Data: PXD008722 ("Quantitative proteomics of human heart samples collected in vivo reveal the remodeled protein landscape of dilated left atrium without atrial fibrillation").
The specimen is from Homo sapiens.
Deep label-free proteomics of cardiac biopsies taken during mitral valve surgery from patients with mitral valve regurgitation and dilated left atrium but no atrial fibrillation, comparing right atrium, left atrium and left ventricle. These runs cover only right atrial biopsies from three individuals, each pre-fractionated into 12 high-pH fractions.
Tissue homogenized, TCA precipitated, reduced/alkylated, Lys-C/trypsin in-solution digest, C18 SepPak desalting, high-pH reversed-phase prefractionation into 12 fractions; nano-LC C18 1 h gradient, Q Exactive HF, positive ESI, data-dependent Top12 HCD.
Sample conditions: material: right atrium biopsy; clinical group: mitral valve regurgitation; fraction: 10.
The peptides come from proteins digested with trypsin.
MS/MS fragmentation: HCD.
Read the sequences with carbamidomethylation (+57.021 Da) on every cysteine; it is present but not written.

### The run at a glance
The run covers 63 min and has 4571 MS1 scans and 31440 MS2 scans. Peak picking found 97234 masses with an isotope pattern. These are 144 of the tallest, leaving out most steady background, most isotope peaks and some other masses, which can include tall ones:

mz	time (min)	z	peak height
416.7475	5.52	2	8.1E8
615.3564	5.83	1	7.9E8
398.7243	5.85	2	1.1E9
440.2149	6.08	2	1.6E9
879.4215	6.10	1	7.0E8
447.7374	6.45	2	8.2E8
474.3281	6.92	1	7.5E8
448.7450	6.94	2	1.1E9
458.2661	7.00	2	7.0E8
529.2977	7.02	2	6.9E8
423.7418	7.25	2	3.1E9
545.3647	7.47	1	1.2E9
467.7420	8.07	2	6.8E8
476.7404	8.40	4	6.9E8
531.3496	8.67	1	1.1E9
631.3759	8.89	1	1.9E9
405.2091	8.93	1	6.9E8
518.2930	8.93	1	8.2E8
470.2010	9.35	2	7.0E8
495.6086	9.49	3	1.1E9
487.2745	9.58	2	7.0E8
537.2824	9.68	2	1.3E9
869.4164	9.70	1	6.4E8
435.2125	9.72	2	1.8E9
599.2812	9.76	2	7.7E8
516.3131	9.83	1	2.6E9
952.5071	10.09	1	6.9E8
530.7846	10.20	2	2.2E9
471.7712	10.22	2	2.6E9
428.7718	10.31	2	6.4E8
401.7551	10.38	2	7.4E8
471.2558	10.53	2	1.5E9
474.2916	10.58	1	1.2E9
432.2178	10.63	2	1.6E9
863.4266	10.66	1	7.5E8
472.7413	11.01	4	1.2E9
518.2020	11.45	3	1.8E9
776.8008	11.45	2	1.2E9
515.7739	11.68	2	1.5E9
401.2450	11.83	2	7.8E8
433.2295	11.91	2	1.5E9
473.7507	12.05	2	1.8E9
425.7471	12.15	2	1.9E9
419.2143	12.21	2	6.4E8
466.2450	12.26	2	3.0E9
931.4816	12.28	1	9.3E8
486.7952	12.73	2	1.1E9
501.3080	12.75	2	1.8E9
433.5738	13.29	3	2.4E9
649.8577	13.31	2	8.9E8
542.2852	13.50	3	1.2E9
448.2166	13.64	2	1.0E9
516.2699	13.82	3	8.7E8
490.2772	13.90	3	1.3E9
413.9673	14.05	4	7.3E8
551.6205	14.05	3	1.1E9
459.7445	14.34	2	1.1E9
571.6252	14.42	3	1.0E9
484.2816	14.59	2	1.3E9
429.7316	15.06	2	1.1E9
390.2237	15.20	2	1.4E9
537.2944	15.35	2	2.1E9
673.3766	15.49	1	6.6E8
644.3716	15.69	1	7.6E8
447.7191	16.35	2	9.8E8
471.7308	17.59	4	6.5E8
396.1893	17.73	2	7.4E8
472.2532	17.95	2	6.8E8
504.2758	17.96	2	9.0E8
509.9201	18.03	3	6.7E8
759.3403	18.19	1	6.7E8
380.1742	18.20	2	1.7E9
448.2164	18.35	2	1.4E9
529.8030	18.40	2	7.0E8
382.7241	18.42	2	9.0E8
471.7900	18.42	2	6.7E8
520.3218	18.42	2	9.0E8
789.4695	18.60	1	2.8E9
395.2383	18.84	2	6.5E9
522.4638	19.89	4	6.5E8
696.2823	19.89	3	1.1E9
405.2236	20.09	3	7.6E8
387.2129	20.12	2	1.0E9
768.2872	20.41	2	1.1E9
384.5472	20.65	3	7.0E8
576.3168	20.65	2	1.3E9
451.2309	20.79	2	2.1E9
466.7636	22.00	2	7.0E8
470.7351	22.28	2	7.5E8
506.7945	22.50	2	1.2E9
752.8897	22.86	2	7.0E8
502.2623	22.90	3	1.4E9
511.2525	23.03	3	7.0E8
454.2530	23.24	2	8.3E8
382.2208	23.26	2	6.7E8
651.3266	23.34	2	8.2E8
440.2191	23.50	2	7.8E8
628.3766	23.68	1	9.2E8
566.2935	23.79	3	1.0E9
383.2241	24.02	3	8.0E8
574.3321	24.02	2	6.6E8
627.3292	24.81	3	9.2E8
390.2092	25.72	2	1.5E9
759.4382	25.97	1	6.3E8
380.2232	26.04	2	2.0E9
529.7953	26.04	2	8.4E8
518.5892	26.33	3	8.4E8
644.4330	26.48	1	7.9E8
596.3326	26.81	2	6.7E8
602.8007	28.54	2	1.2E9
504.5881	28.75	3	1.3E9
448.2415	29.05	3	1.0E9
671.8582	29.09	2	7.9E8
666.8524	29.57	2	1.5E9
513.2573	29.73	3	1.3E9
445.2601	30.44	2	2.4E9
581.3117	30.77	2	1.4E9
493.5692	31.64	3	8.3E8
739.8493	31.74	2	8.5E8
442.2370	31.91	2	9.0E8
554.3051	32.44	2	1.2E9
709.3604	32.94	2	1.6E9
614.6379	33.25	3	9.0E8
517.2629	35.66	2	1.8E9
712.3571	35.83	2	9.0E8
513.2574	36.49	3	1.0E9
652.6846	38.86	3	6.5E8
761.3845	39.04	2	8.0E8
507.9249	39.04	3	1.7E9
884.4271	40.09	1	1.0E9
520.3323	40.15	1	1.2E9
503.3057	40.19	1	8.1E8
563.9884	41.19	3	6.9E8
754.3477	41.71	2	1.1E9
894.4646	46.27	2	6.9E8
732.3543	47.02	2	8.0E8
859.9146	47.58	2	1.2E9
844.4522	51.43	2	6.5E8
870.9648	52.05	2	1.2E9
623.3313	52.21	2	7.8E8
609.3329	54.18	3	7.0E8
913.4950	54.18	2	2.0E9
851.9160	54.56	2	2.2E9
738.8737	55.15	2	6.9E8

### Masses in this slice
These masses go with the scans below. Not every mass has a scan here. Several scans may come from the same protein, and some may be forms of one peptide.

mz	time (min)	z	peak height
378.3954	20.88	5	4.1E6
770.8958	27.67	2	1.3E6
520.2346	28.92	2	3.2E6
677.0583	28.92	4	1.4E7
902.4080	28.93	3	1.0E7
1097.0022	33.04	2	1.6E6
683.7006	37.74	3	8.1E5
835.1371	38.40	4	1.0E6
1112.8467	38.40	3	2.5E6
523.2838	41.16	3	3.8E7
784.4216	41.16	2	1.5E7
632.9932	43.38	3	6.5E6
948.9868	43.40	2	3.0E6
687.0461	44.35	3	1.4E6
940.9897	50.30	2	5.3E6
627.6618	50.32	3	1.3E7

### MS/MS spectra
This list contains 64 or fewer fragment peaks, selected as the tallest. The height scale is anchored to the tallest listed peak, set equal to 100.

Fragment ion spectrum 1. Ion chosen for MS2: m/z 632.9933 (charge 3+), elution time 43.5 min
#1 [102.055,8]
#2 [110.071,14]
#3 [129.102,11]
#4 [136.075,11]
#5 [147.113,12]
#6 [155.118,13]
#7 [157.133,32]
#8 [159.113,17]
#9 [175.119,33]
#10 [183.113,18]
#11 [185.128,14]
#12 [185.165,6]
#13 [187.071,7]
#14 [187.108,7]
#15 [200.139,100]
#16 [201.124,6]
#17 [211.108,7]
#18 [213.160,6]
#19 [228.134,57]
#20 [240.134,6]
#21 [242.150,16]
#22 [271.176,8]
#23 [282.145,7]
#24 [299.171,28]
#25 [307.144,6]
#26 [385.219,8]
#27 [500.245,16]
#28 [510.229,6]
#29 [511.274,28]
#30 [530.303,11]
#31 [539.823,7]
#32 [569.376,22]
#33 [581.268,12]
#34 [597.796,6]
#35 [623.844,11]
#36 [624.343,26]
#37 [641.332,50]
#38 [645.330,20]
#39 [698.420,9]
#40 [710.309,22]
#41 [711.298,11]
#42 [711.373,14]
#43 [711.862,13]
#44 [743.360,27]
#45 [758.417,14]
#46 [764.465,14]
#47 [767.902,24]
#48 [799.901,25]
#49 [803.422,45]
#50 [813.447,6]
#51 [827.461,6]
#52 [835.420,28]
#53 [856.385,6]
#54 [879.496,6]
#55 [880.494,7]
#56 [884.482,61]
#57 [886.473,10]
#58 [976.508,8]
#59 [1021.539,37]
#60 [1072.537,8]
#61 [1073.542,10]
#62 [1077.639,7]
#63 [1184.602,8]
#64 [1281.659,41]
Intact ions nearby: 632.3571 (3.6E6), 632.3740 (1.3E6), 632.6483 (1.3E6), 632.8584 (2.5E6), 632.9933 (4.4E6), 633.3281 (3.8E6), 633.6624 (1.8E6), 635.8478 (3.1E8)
Candidate sequences:
* NLALGM[Oxidation]PYHGEEPLALR: 99%
Source protein: Isoform 2 of Spectrin beta chain, erythrocytic (SPTB, P11277-2)
Labelled peaks:
- a2, 200.139
- y8, 884.482
- b2, 228.134
- y11^2, 641.332
- y15-CH4SO^2, 803.422
- y11, 1281.659
- y9, 1021.539
- y1, 175.119
- LA-CO internal, 157.133
- y9^2, 511.274
- y15^2, 835.420
- b3, 299.171
- y13^2, 743.360
- y14^2, 799.901
- y14-CH4SO^2, 767.902
- y5, 569.376
- ALG internal, 242.150
- imm(H), 110.071
- LA internal, 185.128
- imm(Y), 136.075
- y6, 698.420
- imm(E), 102.055
- y10, 1184.602
- a3, 271.176
- GE internal, 187.071
- b2-NH3, 211.108
- b3-NH3, 282.145
- y7, 827.461
Likely also present: RLDDSLLYLR, 2+, precursor 632.36. Ions: b3 385.219, b4 500.245, y6 764.465, b7 813.447, y7 879.496, b8 976.508

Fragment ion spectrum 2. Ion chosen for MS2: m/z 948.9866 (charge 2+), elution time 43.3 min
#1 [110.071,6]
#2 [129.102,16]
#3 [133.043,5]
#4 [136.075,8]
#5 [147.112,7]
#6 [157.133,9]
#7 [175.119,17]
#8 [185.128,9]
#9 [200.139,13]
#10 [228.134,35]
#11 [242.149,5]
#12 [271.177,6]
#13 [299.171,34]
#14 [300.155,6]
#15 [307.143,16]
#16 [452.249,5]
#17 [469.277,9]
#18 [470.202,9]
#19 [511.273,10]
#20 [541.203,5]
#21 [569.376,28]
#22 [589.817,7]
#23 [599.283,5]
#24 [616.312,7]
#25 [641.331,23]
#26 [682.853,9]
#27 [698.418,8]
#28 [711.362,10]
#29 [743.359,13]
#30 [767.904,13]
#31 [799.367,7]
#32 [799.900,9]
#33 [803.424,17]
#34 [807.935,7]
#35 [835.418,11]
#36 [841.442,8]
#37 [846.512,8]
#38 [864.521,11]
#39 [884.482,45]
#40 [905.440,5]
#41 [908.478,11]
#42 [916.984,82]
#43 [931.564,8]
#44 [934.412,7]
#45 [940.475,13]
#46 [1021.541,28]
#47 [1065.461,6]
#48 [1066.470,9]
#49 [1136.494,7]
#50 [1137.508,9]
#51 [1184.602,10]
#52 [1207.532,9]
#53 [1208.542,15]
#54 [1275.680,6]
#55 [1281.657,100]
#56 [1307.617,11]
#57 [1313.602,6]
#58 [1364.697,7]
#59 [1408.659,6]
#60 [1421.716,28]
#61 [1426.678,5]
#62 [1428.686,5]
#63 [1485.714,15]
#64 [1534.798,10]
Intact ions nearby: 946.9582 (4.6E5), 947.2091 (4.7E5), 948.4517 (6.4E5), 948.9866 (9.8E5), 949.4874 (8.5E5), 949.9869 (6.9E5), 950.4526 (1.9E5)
Same neutral mass as scan 1, at another charge and at about the same time. The peaks in common include that scan's y9, y9^2, y10, y11, y11^2, y13^2, y14^2 and y15^2.
Candidate sequences:
* NLALGM[Oxidation]PYHGEEPLALR: 99%
Source protein: Isoform 2 of Spectrin beta chain, erythrocytic (SPTB, P11277-2)
Labelled peaks:
- y11, 1281.657
- precursor-CH4SO^2, 916.984
- y8, 884.482
- b2, 228.134
- b3, 299.171
- y9, 1021.541
- y13-CH4SO, 1421.716
- y5, 569.376
- y11^2, 641.331
- y15-CH4SO^2, 803.424
- y1, 175.119
- y13, 1485.714
- a2, 200.139
- y14-CH4SO^2, 767.904
- y13^2, 743.359
- precursor-NH3^2, 940.475
- y15^2, 835.418
- y14-CH4SO, 1534.798
- y10, 1184.602
- y9^2, 511.273
- y13-CH4SO^2, 711.362
- y14^2, 799.900
- b5, 469.277
- imm(Y), 136.075
- y6, 698.418
- b6, 616.312
- y12-CH4SO, 1364.697
- imm(H), 110.071
- a3, 271.177
- b5-NH3, 452.249
- b6-NH3, 599.283
- y12, 1428.686
- ALG internal, 242.149
Likely also present: ALDSTTVAAHESEIYCK, 2+, precursor 947.95. Ions: y1 147.112, b2 185.128, b3 300.155, y2 307.143, y6 799.367, y8 1065.461, y10 1207.532

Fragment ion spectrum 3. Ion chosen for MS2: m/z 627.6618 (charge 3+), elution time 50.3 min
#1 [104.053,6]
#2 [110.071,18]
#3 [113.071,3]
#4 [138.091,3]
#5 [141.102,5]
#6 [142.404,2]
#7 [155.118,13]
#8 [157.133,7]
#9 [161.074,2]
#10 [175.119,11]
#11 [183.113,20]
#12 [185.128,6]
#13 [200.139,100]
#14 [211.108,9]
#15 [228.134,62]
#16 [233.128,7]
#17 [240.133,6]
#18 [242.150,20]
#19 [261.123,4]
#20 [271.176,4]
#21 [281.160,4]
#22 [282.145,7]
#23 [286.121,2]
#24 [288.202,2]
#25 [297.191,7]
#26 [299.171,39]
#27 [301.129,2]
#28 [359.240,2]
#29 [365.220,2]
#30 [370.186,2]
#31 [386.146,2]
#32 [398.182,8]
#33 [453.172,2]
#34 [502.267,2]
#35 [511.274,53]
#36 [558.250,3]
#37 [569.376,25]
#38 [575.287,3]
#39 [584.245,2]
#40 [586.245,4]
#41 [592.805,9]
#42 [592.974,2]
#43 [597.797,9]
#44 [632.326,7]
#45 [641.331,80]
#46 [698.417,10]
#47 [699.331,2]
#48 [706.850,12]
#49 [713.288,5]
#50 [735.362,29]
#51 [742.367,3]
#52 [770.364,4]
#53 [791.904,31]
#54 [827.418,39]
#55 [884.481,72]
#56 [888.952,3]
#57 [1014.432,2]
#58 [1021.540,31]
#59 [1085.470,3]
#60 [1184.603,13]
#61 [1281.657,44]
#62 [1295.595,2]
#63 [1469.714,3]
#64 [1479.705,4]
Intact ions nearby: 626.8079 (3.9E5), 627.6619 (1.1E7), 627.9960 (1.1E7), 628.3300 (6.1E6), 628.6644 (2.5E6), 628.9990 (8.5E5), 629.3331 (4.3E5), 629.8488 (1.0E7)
Against scan 1, this peptide measures about 15.99 Da lighter. The peaks in common include scan 1's y5, y6, y8, y9, y9^2, y10, y11 and y11^2. Shifted by that mass, divided by the ion's charge: scan 1's y13^2 to 735.362, y14^2 to 791.904, y15^2 to 827.418.
Candidate sequences:
* NLALGMPYHGEEPLALR: 99%
Source protein: Isoform 2 of Spectrin beta chain, erythrocytic (SPTB, P11277-2)
Labelled peaks:
- a2, 200.139
- y11^2, 641.331
- y8, 884.481
- b2, 228.134
- y9^2, 511.274
- y11, 1281.657
- y15^2, 827.418
- b3, 299.171
- y14^2, 791.904
- y9, 1021.540
- y13^2, 735.362
- y5, 569.376
- ALG internal, 242.150
- imm(H), 110.071
- y10, 1184.603
- y12^2, 706.850
- y1, 175.119
- y6, 698.417
- b2-NH3, 211.108
- y10^2, 592.805
- PYH internal, 398.182
- y11-H2O^2, 632.326
- PY-CO internal, 233.128
- b3-NH3, 282.145
- LA-CO internal, 157.133
- LA internal, 185.128
- imm(M), 104.053
- PYHGEE internal, 713.288
- a3, 271.176
- b3-H2O, 281.160
- PY internal, 261.123
- y13, 1469.714
- y3, 359.240
- y9-H2O^2, 502.267
- GMP internal, 286.121
- y2, 288.202
- YH internal, 301.129
- HGEE internal, 453.172
- PYHGE internal, 584.245

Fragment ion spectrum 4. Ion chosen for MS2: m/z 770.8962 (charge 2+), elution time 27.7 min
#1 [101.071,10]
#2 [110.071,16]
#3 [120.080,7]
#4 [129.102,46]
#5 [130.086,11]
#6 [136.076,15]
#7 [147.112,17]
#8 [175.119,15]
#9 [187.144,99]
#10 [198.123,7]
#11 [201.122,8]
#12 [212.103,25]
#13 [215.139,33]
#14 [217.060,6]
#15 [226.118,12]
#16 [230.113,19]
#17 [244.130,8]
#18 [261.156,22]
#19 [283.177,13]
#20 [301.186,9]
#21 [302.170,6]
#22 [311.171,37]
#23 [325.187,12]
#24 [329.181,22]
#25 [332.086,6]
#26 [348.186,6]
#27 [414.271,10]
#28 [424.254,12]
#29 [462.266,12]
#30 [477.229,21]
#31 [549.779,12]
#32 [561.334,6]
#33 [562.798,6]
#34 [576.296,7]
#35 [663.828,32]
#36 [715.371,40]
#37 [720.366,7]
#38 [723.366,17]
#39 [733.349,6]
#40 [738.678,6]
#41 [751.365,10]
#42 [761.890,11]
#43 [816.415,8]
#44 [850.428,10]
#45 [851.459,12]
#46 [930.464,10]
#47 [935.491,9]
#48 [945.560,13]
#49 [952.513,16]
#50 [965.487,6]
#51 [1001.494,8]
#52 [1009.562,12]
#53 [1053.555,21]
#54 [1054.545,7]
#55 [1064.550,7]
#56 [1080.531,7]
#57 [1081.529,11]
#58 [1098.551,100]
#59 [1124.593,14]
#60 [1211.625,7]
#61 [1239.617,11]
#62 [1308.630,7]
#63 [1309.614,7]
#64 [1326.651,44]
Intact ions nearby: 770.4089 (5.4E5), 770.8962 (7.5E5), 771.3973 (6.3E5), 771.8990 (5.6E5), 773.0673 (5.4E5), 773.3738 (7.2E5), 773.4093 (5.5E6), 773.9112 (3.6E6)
Candidate sequences:
* TLSDATTKFVSENK: 99%
Source protein: CYFIP-related Rac1 interactor B (CYRIB, Q9NUQ9)
Labelled peaks:
- a2, 187.144
- y1-H2O, 129.102
- y12, 1326.651
- b2, 215.139
- y12^2, 663.828
- y2, 261.156
- y9, 1053.555
- y4, 477.229
- y1, 147.112
- y6, 723.366
- y8, 952.513
- y10, 1124.593
- KFVS internal, 462.266
- y7, 851.459
- precursor-H2O^2, 761.890
- y11, 1239.617
- y1-NH3, 130.086
- y8-NH3, 935.491
- y2-NH3, 244.130
- LS internal, 201.122
- b10, 1064.550
- y12-NH3, 1309.614
- y12-H2O, 1308.630
- imm(F), 120.080
- y5, 576.296
- y13^2, 720.366
- b9, 965.487
- y10^2, 562.798
- b3, 302.170

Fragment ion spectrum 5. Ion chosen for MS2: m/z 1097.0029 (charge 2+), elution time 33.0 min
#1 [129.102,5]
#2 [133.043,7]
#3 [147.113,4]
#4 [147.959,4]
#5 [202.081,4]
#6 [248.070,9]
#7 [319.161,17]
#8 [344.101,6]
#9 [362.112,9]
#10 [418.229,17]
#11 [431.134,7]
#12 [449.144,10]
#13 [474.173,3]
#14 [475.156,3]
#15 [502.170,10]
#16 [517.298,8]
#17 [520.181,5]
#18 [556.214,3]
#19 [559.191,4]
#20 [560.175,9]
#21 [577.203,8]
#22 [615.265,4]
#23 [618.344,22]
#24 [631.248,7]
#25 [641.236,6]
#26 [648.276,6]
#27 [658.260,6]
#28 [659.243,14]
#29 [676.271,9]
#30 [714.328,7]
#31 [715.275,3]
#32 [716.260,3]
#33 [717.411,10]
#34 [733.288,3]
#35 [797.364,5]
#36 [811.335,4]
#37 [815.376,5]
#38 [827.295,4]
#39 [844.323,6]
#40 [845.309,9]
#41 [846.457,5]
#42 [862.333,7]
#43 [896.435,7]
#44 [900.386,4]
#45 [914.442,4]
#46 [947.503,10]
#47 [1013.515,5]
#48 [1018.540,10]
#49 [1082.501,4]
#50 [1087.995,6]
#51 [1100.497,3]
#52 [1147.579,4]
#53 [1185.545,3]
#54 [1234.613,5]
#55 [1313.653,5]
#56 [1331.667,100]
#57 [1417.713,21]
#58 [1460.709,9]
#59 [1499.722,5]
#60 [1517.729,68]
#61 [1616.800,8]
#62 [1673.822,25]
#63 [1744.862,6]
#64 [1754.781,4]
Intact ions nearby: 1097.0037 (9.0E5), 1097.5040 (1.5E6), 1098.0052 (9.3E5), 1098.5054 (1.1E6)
Candidate sequences:
* CSNSAGVGEPSEATEVTVVGDK: 99%
Source protein: Myomesin-1 (MYOM1, P52179)
Labelled peaks:
- y13, 1331.667
- y15, 1517.729
- y17, 1673.822
- y6, 618.344
- y4, 418.229
- y3, 319.161
- b7-NH3, 659.243
- b5-H2O, 502.170
- y10, 1018.540
- y7, 717.411
- y9, 947.503
- b4, 449.144
- y14, 1460.709
- b2, 248.070
- b7, 676.271
- b6-NH3, 560.175
- b9-NH3, 845.309
- b3, 362.112
- y5, 517.298
- b6, 577.203
- y16, 1616.800
- b4-H2O, 431.134
- b9, 862.333
- a1, 133.043
- b9-H2O, 844.323
- b7-H2O, 658.260
- y18, 1744.862
- precursor-H2O^2, 1087.995
- a7, 648.276
- b3-H2O, 344.101
- y8, 846.457
- b5, 520.181
- y15-H2O, 1499.722
- y1-H2O, 129.102
- y13-H2O, 1313.653
- y12, 1234.613
- y1, 147.113
- y11, 1147.579
- b6-H2O, 559.191
- PSEATE internal, 615.265
- SN internal, 202.081
- b8-NH3, 716.260
- b8-H2O, 715.275
- b8, 733.288

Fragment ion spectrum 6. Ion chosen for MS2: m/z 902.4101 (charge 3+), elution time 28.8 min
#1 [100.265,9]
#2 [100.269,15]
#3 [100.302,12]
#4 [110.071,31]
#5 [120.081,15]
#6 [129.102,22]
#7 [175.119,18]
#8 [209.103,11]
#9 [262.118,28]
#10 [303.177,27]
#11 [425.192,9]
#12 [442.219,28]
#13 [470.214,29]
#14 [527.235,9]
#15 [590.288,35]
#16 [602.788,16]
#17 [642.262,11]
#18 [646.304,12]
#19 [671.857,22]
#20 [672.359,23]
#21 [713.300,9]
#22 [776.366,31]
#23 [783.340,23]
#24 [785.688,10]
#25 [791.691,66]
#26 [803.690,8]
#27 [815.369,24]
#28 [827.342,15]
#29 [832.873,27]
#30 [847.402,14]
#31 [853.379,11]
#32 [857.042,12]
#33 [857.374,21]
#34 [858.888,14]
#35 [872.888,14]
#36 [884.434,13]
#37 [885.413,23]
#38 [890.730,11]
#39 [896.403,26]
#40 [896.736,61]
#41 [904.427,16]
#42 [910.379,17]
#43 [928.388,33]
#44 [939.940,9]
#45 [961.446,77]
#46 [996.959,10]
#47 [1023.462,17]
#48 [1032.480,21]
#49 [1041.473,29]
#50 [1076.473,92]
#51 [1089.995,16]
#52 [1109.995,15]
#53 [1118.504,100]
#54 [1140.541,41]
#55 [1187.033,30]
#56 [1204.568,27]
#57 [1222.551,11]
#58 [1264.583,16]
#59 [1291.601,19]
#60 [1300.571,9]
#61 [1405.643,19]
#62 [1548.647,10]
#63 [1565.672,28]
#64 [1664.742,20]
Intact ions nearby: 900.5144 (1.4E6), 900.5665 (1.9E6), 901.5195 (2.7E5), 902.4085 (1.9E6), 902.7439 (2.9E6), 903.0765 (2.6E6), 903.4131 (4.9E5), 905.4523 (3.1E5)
Candidate sequences:
* FNAHGDANTIVCNSKDGGAWGTEQR: 99%
Source protein: Galectin-1 (LGALS1, P09382)
Labelled peaks:
- y21^2, 1118.504
- y10, 1076.473
- y9, 961.446
- y22^3, 791.691
- precursor-NH3^3, 896.736
- b11, 1140.541
- y5, 590.288
- b9, 928.388
- y6, 776.366
- imm(H), 110.071
- y22^2, 1187.033
- b10, 1041.473
- b4, 470.214
- b2, 262.118
- y14, 1565.672
- a4, 442.219
- y2, 303.177
- y11, 1204.568
- y15^2, 832.873
- precursor-H2O^3, 896.403
- b15^2, 815.369
- y14^2, 783.340
- y19^2, 1032.480
- y15, 1664.742
- y12, 1291.601
- y13, 1405.643
- y1, 175.119
- b10-H2O, 1023.462
- b9-H2O, 910.379
- y8, 904.427
- y20^2, 1089.995
- y11^2, 602.788
- imm(F), 120.081
- b8, 827.342
- y21-NH3^2, 1109.995
- y7, 847.402
- b16^2, 872.888
- y12^2, 646.304
- b6, 642.262
- y23^2, 1222.551
- y24^3, 853.379
- AH internal, 209.103
- y14-NH3, 1548.647
- y18^2, 996.959
- b7, 713.300
- b5, 527.235
- y17^2, 939.940
- b12, 1300.571

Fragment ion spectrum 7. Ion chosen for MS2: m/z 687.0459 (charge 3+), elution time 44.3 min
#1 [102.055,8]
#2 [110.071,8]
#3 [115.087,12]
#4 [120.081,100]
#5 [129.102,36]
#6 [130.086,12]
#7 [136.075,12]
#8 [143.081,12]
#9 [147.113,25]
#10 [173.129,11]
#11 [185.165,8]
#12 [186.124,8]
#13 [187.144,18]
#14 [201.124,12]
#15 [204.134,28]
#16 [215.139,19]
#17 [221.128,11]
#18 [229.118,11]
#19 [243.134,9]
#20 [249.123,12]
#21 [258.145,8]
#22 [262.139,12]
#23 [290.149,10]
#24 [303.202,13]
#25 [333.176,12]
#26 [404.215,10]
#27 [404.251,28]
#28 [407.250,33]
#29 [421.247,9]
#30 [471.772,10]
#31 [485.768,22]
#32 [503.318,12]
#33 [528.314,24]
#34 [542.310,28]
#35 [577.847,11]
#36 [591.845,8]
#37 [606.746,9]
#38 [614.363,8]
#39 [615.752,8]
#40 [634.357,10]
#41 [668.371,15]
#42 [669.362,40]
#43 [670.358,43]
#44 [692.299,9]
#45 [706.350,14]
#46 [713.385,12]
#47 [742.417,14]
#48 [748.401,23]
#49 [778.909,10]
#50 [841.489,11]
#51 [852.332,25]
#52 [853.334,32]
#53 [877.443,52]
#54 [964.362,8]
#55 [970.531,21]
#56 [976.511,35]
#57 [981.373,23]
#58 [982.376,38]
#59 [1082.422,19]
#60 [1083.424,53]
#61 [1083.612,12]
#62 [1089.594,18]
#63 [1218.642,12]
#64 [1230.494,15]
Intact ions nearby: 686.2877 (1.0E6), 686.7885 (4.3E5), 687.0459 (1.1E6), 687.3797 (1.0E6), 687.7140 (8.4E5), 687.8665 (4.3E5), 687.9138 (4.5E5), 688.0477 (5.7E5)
Candidate sequences:
* TLRKDQVELVENMVTVGK: 99%
Source protein: Adenosine 5'-monophosphoramidase HINT3 (HINT3, Q9NQE9)
Labelled peaks:
- y8, 877.443
- y1-H2O, 129.102
- y9, 976.511
- y4, 404.251
- y2, 204.134
- b9^2, 542.310
- y1, 147.113
- y7, 748.401
- b8^2, 485.768
- b8, 970.531
- b2, 215.139
- y10, 1089.594
- a2, 187.144
- b6, 742.417
- y3, 303.202
- y11, 1218.642
- b9, 1083.612
- y1-NH3, 130.086
- y5, 503.318
- b12^2, 713.385
- b7, 841.489
- b13^2, 778.909
- y6, 634.357
- b7^2, 421.247
- b10^2, 591.845
- b3^2, 186.124
- imm(E), 102.055
- b5, 614.363
- TVG internal, 258.145

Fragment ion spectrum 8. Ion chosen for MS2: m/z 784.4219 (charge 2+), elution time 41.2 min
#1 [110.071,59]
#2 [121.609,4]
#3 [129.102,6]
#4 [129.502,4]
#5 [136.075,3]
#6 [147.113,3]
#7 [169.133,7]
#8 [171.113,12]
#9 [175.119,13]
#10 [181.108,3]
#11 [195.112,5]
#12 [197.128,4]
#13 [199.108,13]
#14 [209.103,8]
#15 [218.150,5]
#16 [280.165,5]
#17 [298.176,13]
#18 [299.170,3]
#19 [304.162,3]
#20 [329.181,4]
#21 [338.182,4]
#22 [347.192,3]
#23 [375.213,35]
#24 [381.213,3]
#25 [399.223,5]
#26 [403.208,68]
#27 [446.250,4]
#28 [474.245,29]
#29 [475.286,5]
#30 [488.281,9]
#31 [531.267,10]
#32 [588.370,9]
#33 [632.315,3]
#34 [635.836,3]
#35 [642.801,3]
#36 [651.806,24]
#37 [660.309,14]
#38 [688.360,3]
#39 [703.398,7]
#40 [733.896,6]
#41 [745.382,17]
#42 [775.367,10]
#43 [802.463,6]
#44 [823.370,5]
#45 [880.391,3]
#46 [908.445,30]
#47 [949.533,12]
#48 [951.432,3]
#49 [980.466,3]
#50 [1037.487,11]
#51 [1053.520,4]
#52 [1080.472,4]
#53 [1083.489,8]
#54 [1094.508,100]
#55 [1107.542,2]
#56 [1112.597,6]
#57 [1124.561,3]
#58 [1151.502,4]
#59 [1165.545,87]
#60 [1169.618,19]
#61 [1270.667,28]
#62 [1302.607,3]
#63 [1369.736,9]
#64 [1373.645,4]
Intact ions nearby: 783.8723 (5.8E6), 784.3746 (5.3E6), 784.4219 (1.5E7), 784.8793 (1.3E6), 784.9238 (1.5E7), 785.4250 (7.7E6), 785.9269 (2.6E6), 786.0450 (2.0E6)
Candidate sequences:
* TPVTGYFVDLKEAK: 99%
Source protein: Myomesin-1 (MYOM1, P52179)
Labelled peaks:
- y11, 1270.667
- y10, 1169.618
- b2, 199.108
- b3, 298.176
- a2, 171.113
- y8, 949.533
- y12, 1369.736
- y5, 588.370
- y6, 703.398
- y9, 1112.597
- y1-H2O, 129.102
- y13^2, 733.896
- y7, 802.463
- b3-H2O, 280.165
- y4, 475.286
- b4, 399.223
- y2, 218.150
- y3-H2O, 329.181
- y3, 347.192
- y11^2, 635.836
- b4-H2O, 381.213
- b9, 980.466
- imm(Y), 136.075
- y1, 147.113

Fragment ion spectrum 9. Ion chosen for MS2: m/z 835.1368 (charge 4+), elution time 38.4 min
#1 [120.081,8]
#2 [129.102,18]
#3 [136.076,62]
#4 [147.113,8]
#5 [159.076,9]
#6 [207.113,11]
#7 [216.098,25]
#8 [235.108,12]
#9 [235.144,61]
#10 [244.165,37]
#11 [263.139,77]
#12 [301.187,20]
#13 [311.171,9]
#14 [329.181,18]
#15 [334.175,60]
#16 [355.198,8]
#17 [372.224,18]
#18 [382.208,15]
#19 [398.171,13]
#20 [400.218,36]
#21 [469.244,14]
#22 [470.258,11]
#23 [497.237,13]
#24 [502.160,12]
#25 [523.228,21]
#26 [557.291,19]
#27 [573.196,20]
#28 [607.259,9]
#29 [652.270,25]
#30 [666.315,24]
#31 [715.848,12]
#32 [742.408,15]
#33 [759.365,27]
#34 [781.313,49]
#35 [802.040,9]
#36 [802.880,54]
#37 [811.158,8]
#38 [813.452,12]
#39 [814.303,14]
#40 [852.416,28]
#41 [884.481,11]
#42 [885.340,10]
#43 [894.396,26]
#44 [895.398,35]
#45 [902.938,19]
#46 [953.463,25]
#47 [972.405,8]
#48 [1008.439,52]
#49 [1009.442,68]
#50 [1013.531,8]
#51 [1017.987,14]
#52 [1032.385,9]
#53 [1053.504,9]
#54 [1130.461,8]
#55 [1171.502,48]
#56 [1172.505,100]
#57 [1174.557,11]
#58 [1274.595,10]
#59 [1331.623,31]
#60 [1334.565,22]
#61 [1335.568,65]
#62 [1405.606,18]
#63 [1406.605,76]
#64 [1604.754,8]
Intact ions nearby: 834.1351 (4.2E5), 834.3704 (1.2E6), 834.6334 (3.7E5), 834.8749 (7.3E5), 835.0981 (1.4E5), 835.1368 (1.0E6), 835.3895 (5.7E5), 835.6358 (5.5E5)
Candidate sequences:
* SAGLAPDCEASATAETTVSSVGTCEAAGKSPEPK selected as M+1: 99%
Source protein: Adenosine 5'-monophosphoramidase HINT3 (HINT3, Q9NQE9)
Labelled peaks:
- y16^2, 802.880
- y2, 244.165
- b5, 400.218
- y13, 1331.623
- y17^2, 852.416
- y15^2, 759.365
- y19^2, 953.463
- b3, 216.098
- y13^2, 666.315
- PDCEA internal, 573.196
- a4, 301.187
- y18^2, 902.938
- y5, 557.291
- a5, 372.224
- y1-H2O, 129.102
- b4, 329.181
- y7, 742.408
- b5-H2O, 382.208
- y20^2, 1017.987
- y8, 813.452
- PDCE internal, 502.160
- y14^2, 715.848
- y4, 470.258
- y24-NH3^2, 1174.557
- y9, 884.481
- y12, 1274.595
- b4-H2O, 311.171
- y21^2, 1053.504
- b2, 159.076
- y1, 147.113
- y16, 1604.754
- y3-H2O, 355.198
- y10, 1013.531
- b10, 972.405

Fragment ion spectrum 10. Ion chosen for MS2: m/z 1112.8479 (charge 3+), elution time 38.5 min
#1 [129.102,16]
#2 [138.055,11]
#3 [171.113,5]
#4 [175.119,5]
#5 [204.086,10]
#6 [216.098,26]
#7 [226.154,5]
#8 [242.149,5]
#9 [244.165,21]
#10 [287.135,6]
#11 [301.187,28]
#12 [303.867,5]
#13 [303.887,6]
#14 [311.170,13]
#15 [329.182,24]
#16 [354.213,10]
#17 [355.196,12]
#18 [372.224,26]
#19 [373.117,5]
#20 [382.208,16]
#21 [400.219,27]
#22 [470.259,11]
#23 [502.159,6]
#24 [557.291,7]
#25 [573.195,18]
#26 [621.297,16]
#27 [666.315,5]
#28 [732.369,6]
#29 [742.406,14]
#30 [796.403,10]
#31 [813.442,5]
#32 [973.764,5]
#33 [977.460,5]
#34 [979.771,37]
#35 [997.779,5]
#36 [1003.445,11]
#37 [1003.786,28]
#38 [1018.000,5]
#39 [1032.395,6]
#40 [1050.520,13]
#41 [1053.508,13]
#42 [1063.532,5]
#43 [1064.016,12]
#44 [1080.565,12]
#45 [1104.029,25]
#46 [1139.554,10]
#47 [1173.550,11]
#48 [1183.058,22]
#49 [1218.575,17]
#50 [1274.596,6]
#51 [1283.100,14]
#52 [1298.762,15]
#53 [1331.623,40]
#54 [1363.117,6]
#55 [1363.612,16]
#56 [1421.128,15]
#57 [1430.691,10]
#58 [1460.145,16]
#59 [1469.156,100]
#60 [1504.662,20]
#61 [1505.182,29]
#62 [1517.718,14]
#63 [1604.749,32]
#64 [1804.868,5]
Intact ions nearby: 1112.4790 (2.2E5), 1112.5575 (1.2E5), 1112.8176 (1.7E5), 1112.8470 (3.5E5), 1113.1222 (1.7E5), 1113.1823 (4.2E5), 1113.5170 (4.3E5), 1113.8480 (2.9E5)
Candidate sequences:
* SAGLAPDCEASATAETTVSSVGTCEAAGKSPEPK: 99%
Source protein: Adenosine 5'-monophosphoramidase HINT3 (HINT3, Q9NQE9)
Labelled peaks:
- y29^2, 1469.156
- y13, 1331.623
- y16, 1604.749
- a4, 301.187
- b5, 400.219
- a5, 372.224
- b3, 216.098
- y22^2, 1104.029
- b4, 329.182
- y24^2, 1183.058
- y2, 244.165
- y30^2, 1504.662
- PDCEA internal, 573.195
- y25^2, 1218.575
- y27^2 M+1, 1363.612
- y29-H2O^2, 1460.145
- b5-H2O, 382.208
- y1-H2O, 129.102
- y15, 1517.718
- y26^2, 1283.100
- y7, 742.406
- y21^2, 1053.508
- b4-H2O, 311.170
- y3-H2O, 355.196
- y4, 470.259
- y11, 1173.550
- y14, 1430.691
- y23^2, 1139.554
- y5, 557.291
- y12, 1274.596
- PDCE internal, 502.159
- y27^2, 1363.117
- AGL internal, 242.149
- y13^2, 666.315
- y8, 813.442
- y18, 1804.868
- y2-H2O, 226.154
- PDC internal, 373.117
- GL internal, 171.113

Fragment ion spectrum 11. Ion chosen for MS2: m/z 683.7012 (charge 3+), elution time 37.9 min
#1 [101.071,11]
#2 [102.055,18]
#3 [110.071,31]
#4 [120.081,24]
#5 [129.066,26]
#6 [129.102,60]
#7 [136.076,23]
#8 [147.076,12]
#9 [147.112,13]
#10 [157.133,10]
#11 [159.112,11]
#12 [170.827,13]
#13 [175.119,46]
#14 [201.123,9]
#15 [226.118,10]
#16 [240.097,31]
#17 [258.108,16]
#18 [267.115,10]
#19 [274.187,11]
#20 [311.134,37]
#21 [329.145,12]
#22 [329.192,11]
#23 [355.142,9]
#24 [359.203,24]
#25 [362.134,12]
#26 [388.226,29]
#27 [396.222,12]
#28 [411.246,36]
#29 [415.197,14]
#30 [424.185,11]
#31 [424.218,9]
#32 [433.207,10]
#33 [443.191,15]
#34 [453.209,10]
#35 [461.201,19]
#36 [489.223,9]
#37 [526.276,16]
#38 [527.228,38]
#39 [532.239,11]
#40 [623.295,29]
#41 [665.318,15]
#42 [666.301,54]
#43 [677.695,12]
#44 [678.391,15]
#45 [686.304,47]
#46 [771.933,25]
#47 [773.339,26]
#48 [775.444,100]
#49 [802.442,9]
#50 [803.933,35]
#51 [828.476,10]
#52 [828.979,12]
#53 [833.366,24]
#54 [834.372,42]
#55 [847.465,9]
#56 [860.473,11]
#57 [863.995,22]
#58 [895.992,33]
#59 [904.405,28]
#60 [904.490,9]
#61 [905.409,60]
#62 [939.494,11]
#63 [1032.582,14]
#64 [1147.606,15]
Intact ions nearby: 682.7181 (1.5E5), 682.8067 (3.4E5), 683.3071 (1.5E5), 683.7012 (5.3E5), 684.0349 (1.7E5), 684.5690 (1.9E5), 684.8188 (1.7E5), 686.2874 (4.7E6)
Candidate sequences:
* EQAIAM[Oxidation]LKDKEPGSFIVR selected as M+1: 99%
Source protein: Tensin-3 (TNS3, Q68CZ2)
Labelled peaks:
- y7, 775.444
- y1, 175.119
- b3-H2O, 311.134
- y14^2, 803.933
- y16^2, 895.992
- b2-H2O, 240.097
- y7^2, 388.226
- y14-CH4SO^2, 771.933
- imm(F), 120.081
- y16-CH4SO^2, 863.995
- a1, 102.055
- b2, 258.108
- y6, 678.391
- y10, 1147.606
- y9, 1032.582
- precursor-NH3^3, 677.695
- y15-CH4SO^2 M+1, 828.979
- b3, 329.145
- imm(Q), 101.071
- y2, 274.187
- y15^2, 860.473
- y15-CH4SO^2, 828.476
- b4-H2O, 424.218
- y8, 904.490

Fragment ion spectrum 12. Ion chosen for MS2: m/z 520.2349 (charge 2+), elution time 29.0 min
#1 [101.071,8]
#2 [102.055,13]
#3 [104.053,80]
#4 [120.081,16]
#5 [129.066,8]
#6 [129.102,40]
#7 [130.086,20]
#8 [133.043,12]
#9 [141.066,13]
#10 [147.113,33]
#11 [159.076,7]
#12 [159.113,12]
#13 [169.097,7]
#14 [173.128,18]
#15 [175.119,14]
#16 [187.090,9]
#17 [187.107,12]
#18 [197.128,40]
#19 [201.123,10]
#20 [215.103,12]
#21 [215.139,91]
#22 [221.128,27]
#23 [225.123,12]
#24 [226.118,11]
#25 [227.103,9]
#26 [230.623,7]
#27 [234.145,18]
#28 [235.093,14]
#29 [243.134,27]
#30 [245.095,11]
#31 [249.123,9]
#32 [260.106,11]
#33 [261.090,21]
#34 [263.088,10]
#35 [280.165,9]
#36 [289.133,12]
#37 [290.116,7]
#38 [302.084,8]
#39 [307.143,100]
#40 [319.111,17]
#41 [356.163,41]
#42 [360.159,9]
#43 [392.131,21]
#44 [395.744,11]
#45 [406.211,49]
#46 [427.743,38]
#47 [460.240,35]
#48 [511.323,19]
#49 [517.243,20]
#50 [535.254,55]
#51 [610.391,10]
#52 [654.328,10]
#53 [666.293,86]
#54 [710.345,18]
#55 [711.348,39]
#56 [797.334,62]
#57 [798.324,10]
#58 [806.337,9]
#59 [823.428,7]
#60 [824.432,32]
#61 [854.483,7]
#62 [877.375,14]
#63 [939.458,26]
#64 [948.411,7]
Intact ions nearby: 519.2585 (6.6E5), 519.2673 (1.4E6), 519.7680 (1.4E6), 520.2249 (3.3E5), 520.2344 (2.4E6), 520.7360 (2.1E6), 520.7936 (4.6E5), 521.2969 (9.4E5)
Candidate sequences:
* ELMMEVCK: 99%
Source protein: Myomesin-1 (MYOM1, P52179)
Labelled peaks:
- y2, 307.143
- a2, 215.139
- y5, 666.293
- imm(M), 104.053
- y6, 797.334
- y4, 535.254
- y3, 406.211
- b3-H2O, 356.163
- y1-H2O, 129.102
- y1, 147.113
- b2, 243.134
- MME internal, 392.131
- ME internal, 261.090
- y4-H2O, 517.243
- y1-NH3, 130.086
- MM-CO internal, 235.093
- a1, 102.055
- y2-H2O, 289.133
- imm(C(cam)), 133.043
- b2-H2O, 225.123
- VC internal, 260.106
- MM internal, 263.088
- MEV internal, 360.159
- y2-NH3, 290.116

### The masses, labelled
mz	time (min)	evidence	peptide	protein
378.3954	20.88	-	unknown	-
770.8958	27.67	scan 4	TLSDATTKFVSENK	CYRIB
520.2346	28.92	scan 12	ELMMEVCK	MYOM1
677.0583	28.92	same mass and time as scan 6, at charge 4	FNAHGDANTIVCNSKDGGAWGTEQR	LGALS1
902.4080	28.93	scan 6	FNAHGDANTIVCNSKDGGAWGTEQR	LGALS1
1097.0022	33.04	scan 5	CSNSAGVGEPSEATEVTVVGDK	MYOM1
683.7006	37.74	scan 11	EQAIAM[Oxidation]LKDKEPGSFIVR selected as M+1	TNS3
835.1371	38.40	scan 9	SAGLAPDCEASATAETTVSSVGTCEAAGKSPEPK selected as M+1	HINT3
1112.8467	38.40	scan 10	SAGLAPDCEASATAETTVSSVGTCEAAGKSPEPK	HINT3
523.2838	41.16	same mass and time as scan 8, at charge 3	TPVTGYFVDLKEAK	MYOM1
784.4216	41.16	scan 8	TPVTGYFVDLKEAK	MYOM1
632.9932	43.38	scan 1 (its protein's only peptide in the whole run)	NLALGM[Oxidation]PYHGEEPLALR	SPTB (rests on one peptide)
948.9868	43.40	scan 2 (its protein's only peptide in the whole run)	NLALGM[Oxidation]PYHGEEPLALR	SPTB (rests on one peptide)
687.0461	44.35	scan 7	TLRKDQVELVENMVTVGK	HINT3
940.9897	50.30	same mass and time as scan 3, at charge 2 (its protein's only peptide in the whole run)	NLALGMPYHGEEPLALR	SPTB (rests on one peptide)
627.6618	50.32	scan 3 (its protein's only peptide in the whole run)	NLALGMPYHGEEPLALR	SPTB (rests on one peptide)

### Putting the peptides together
- Scans 5, 8 and 12: 3 peptides of Myomesin-1 (MYOM1, P52179). These scans cover residues 714-735, 1068-1081 and 1450-1457 of its 1685 residues.
- Scans 7, 9 and 10: 2 peptides of Adenosine 5'-monophosphoramidase HINT3 (HINT3, Q9NQE9). These scans cover residues 9-42 and 98-115 of its 182 residues.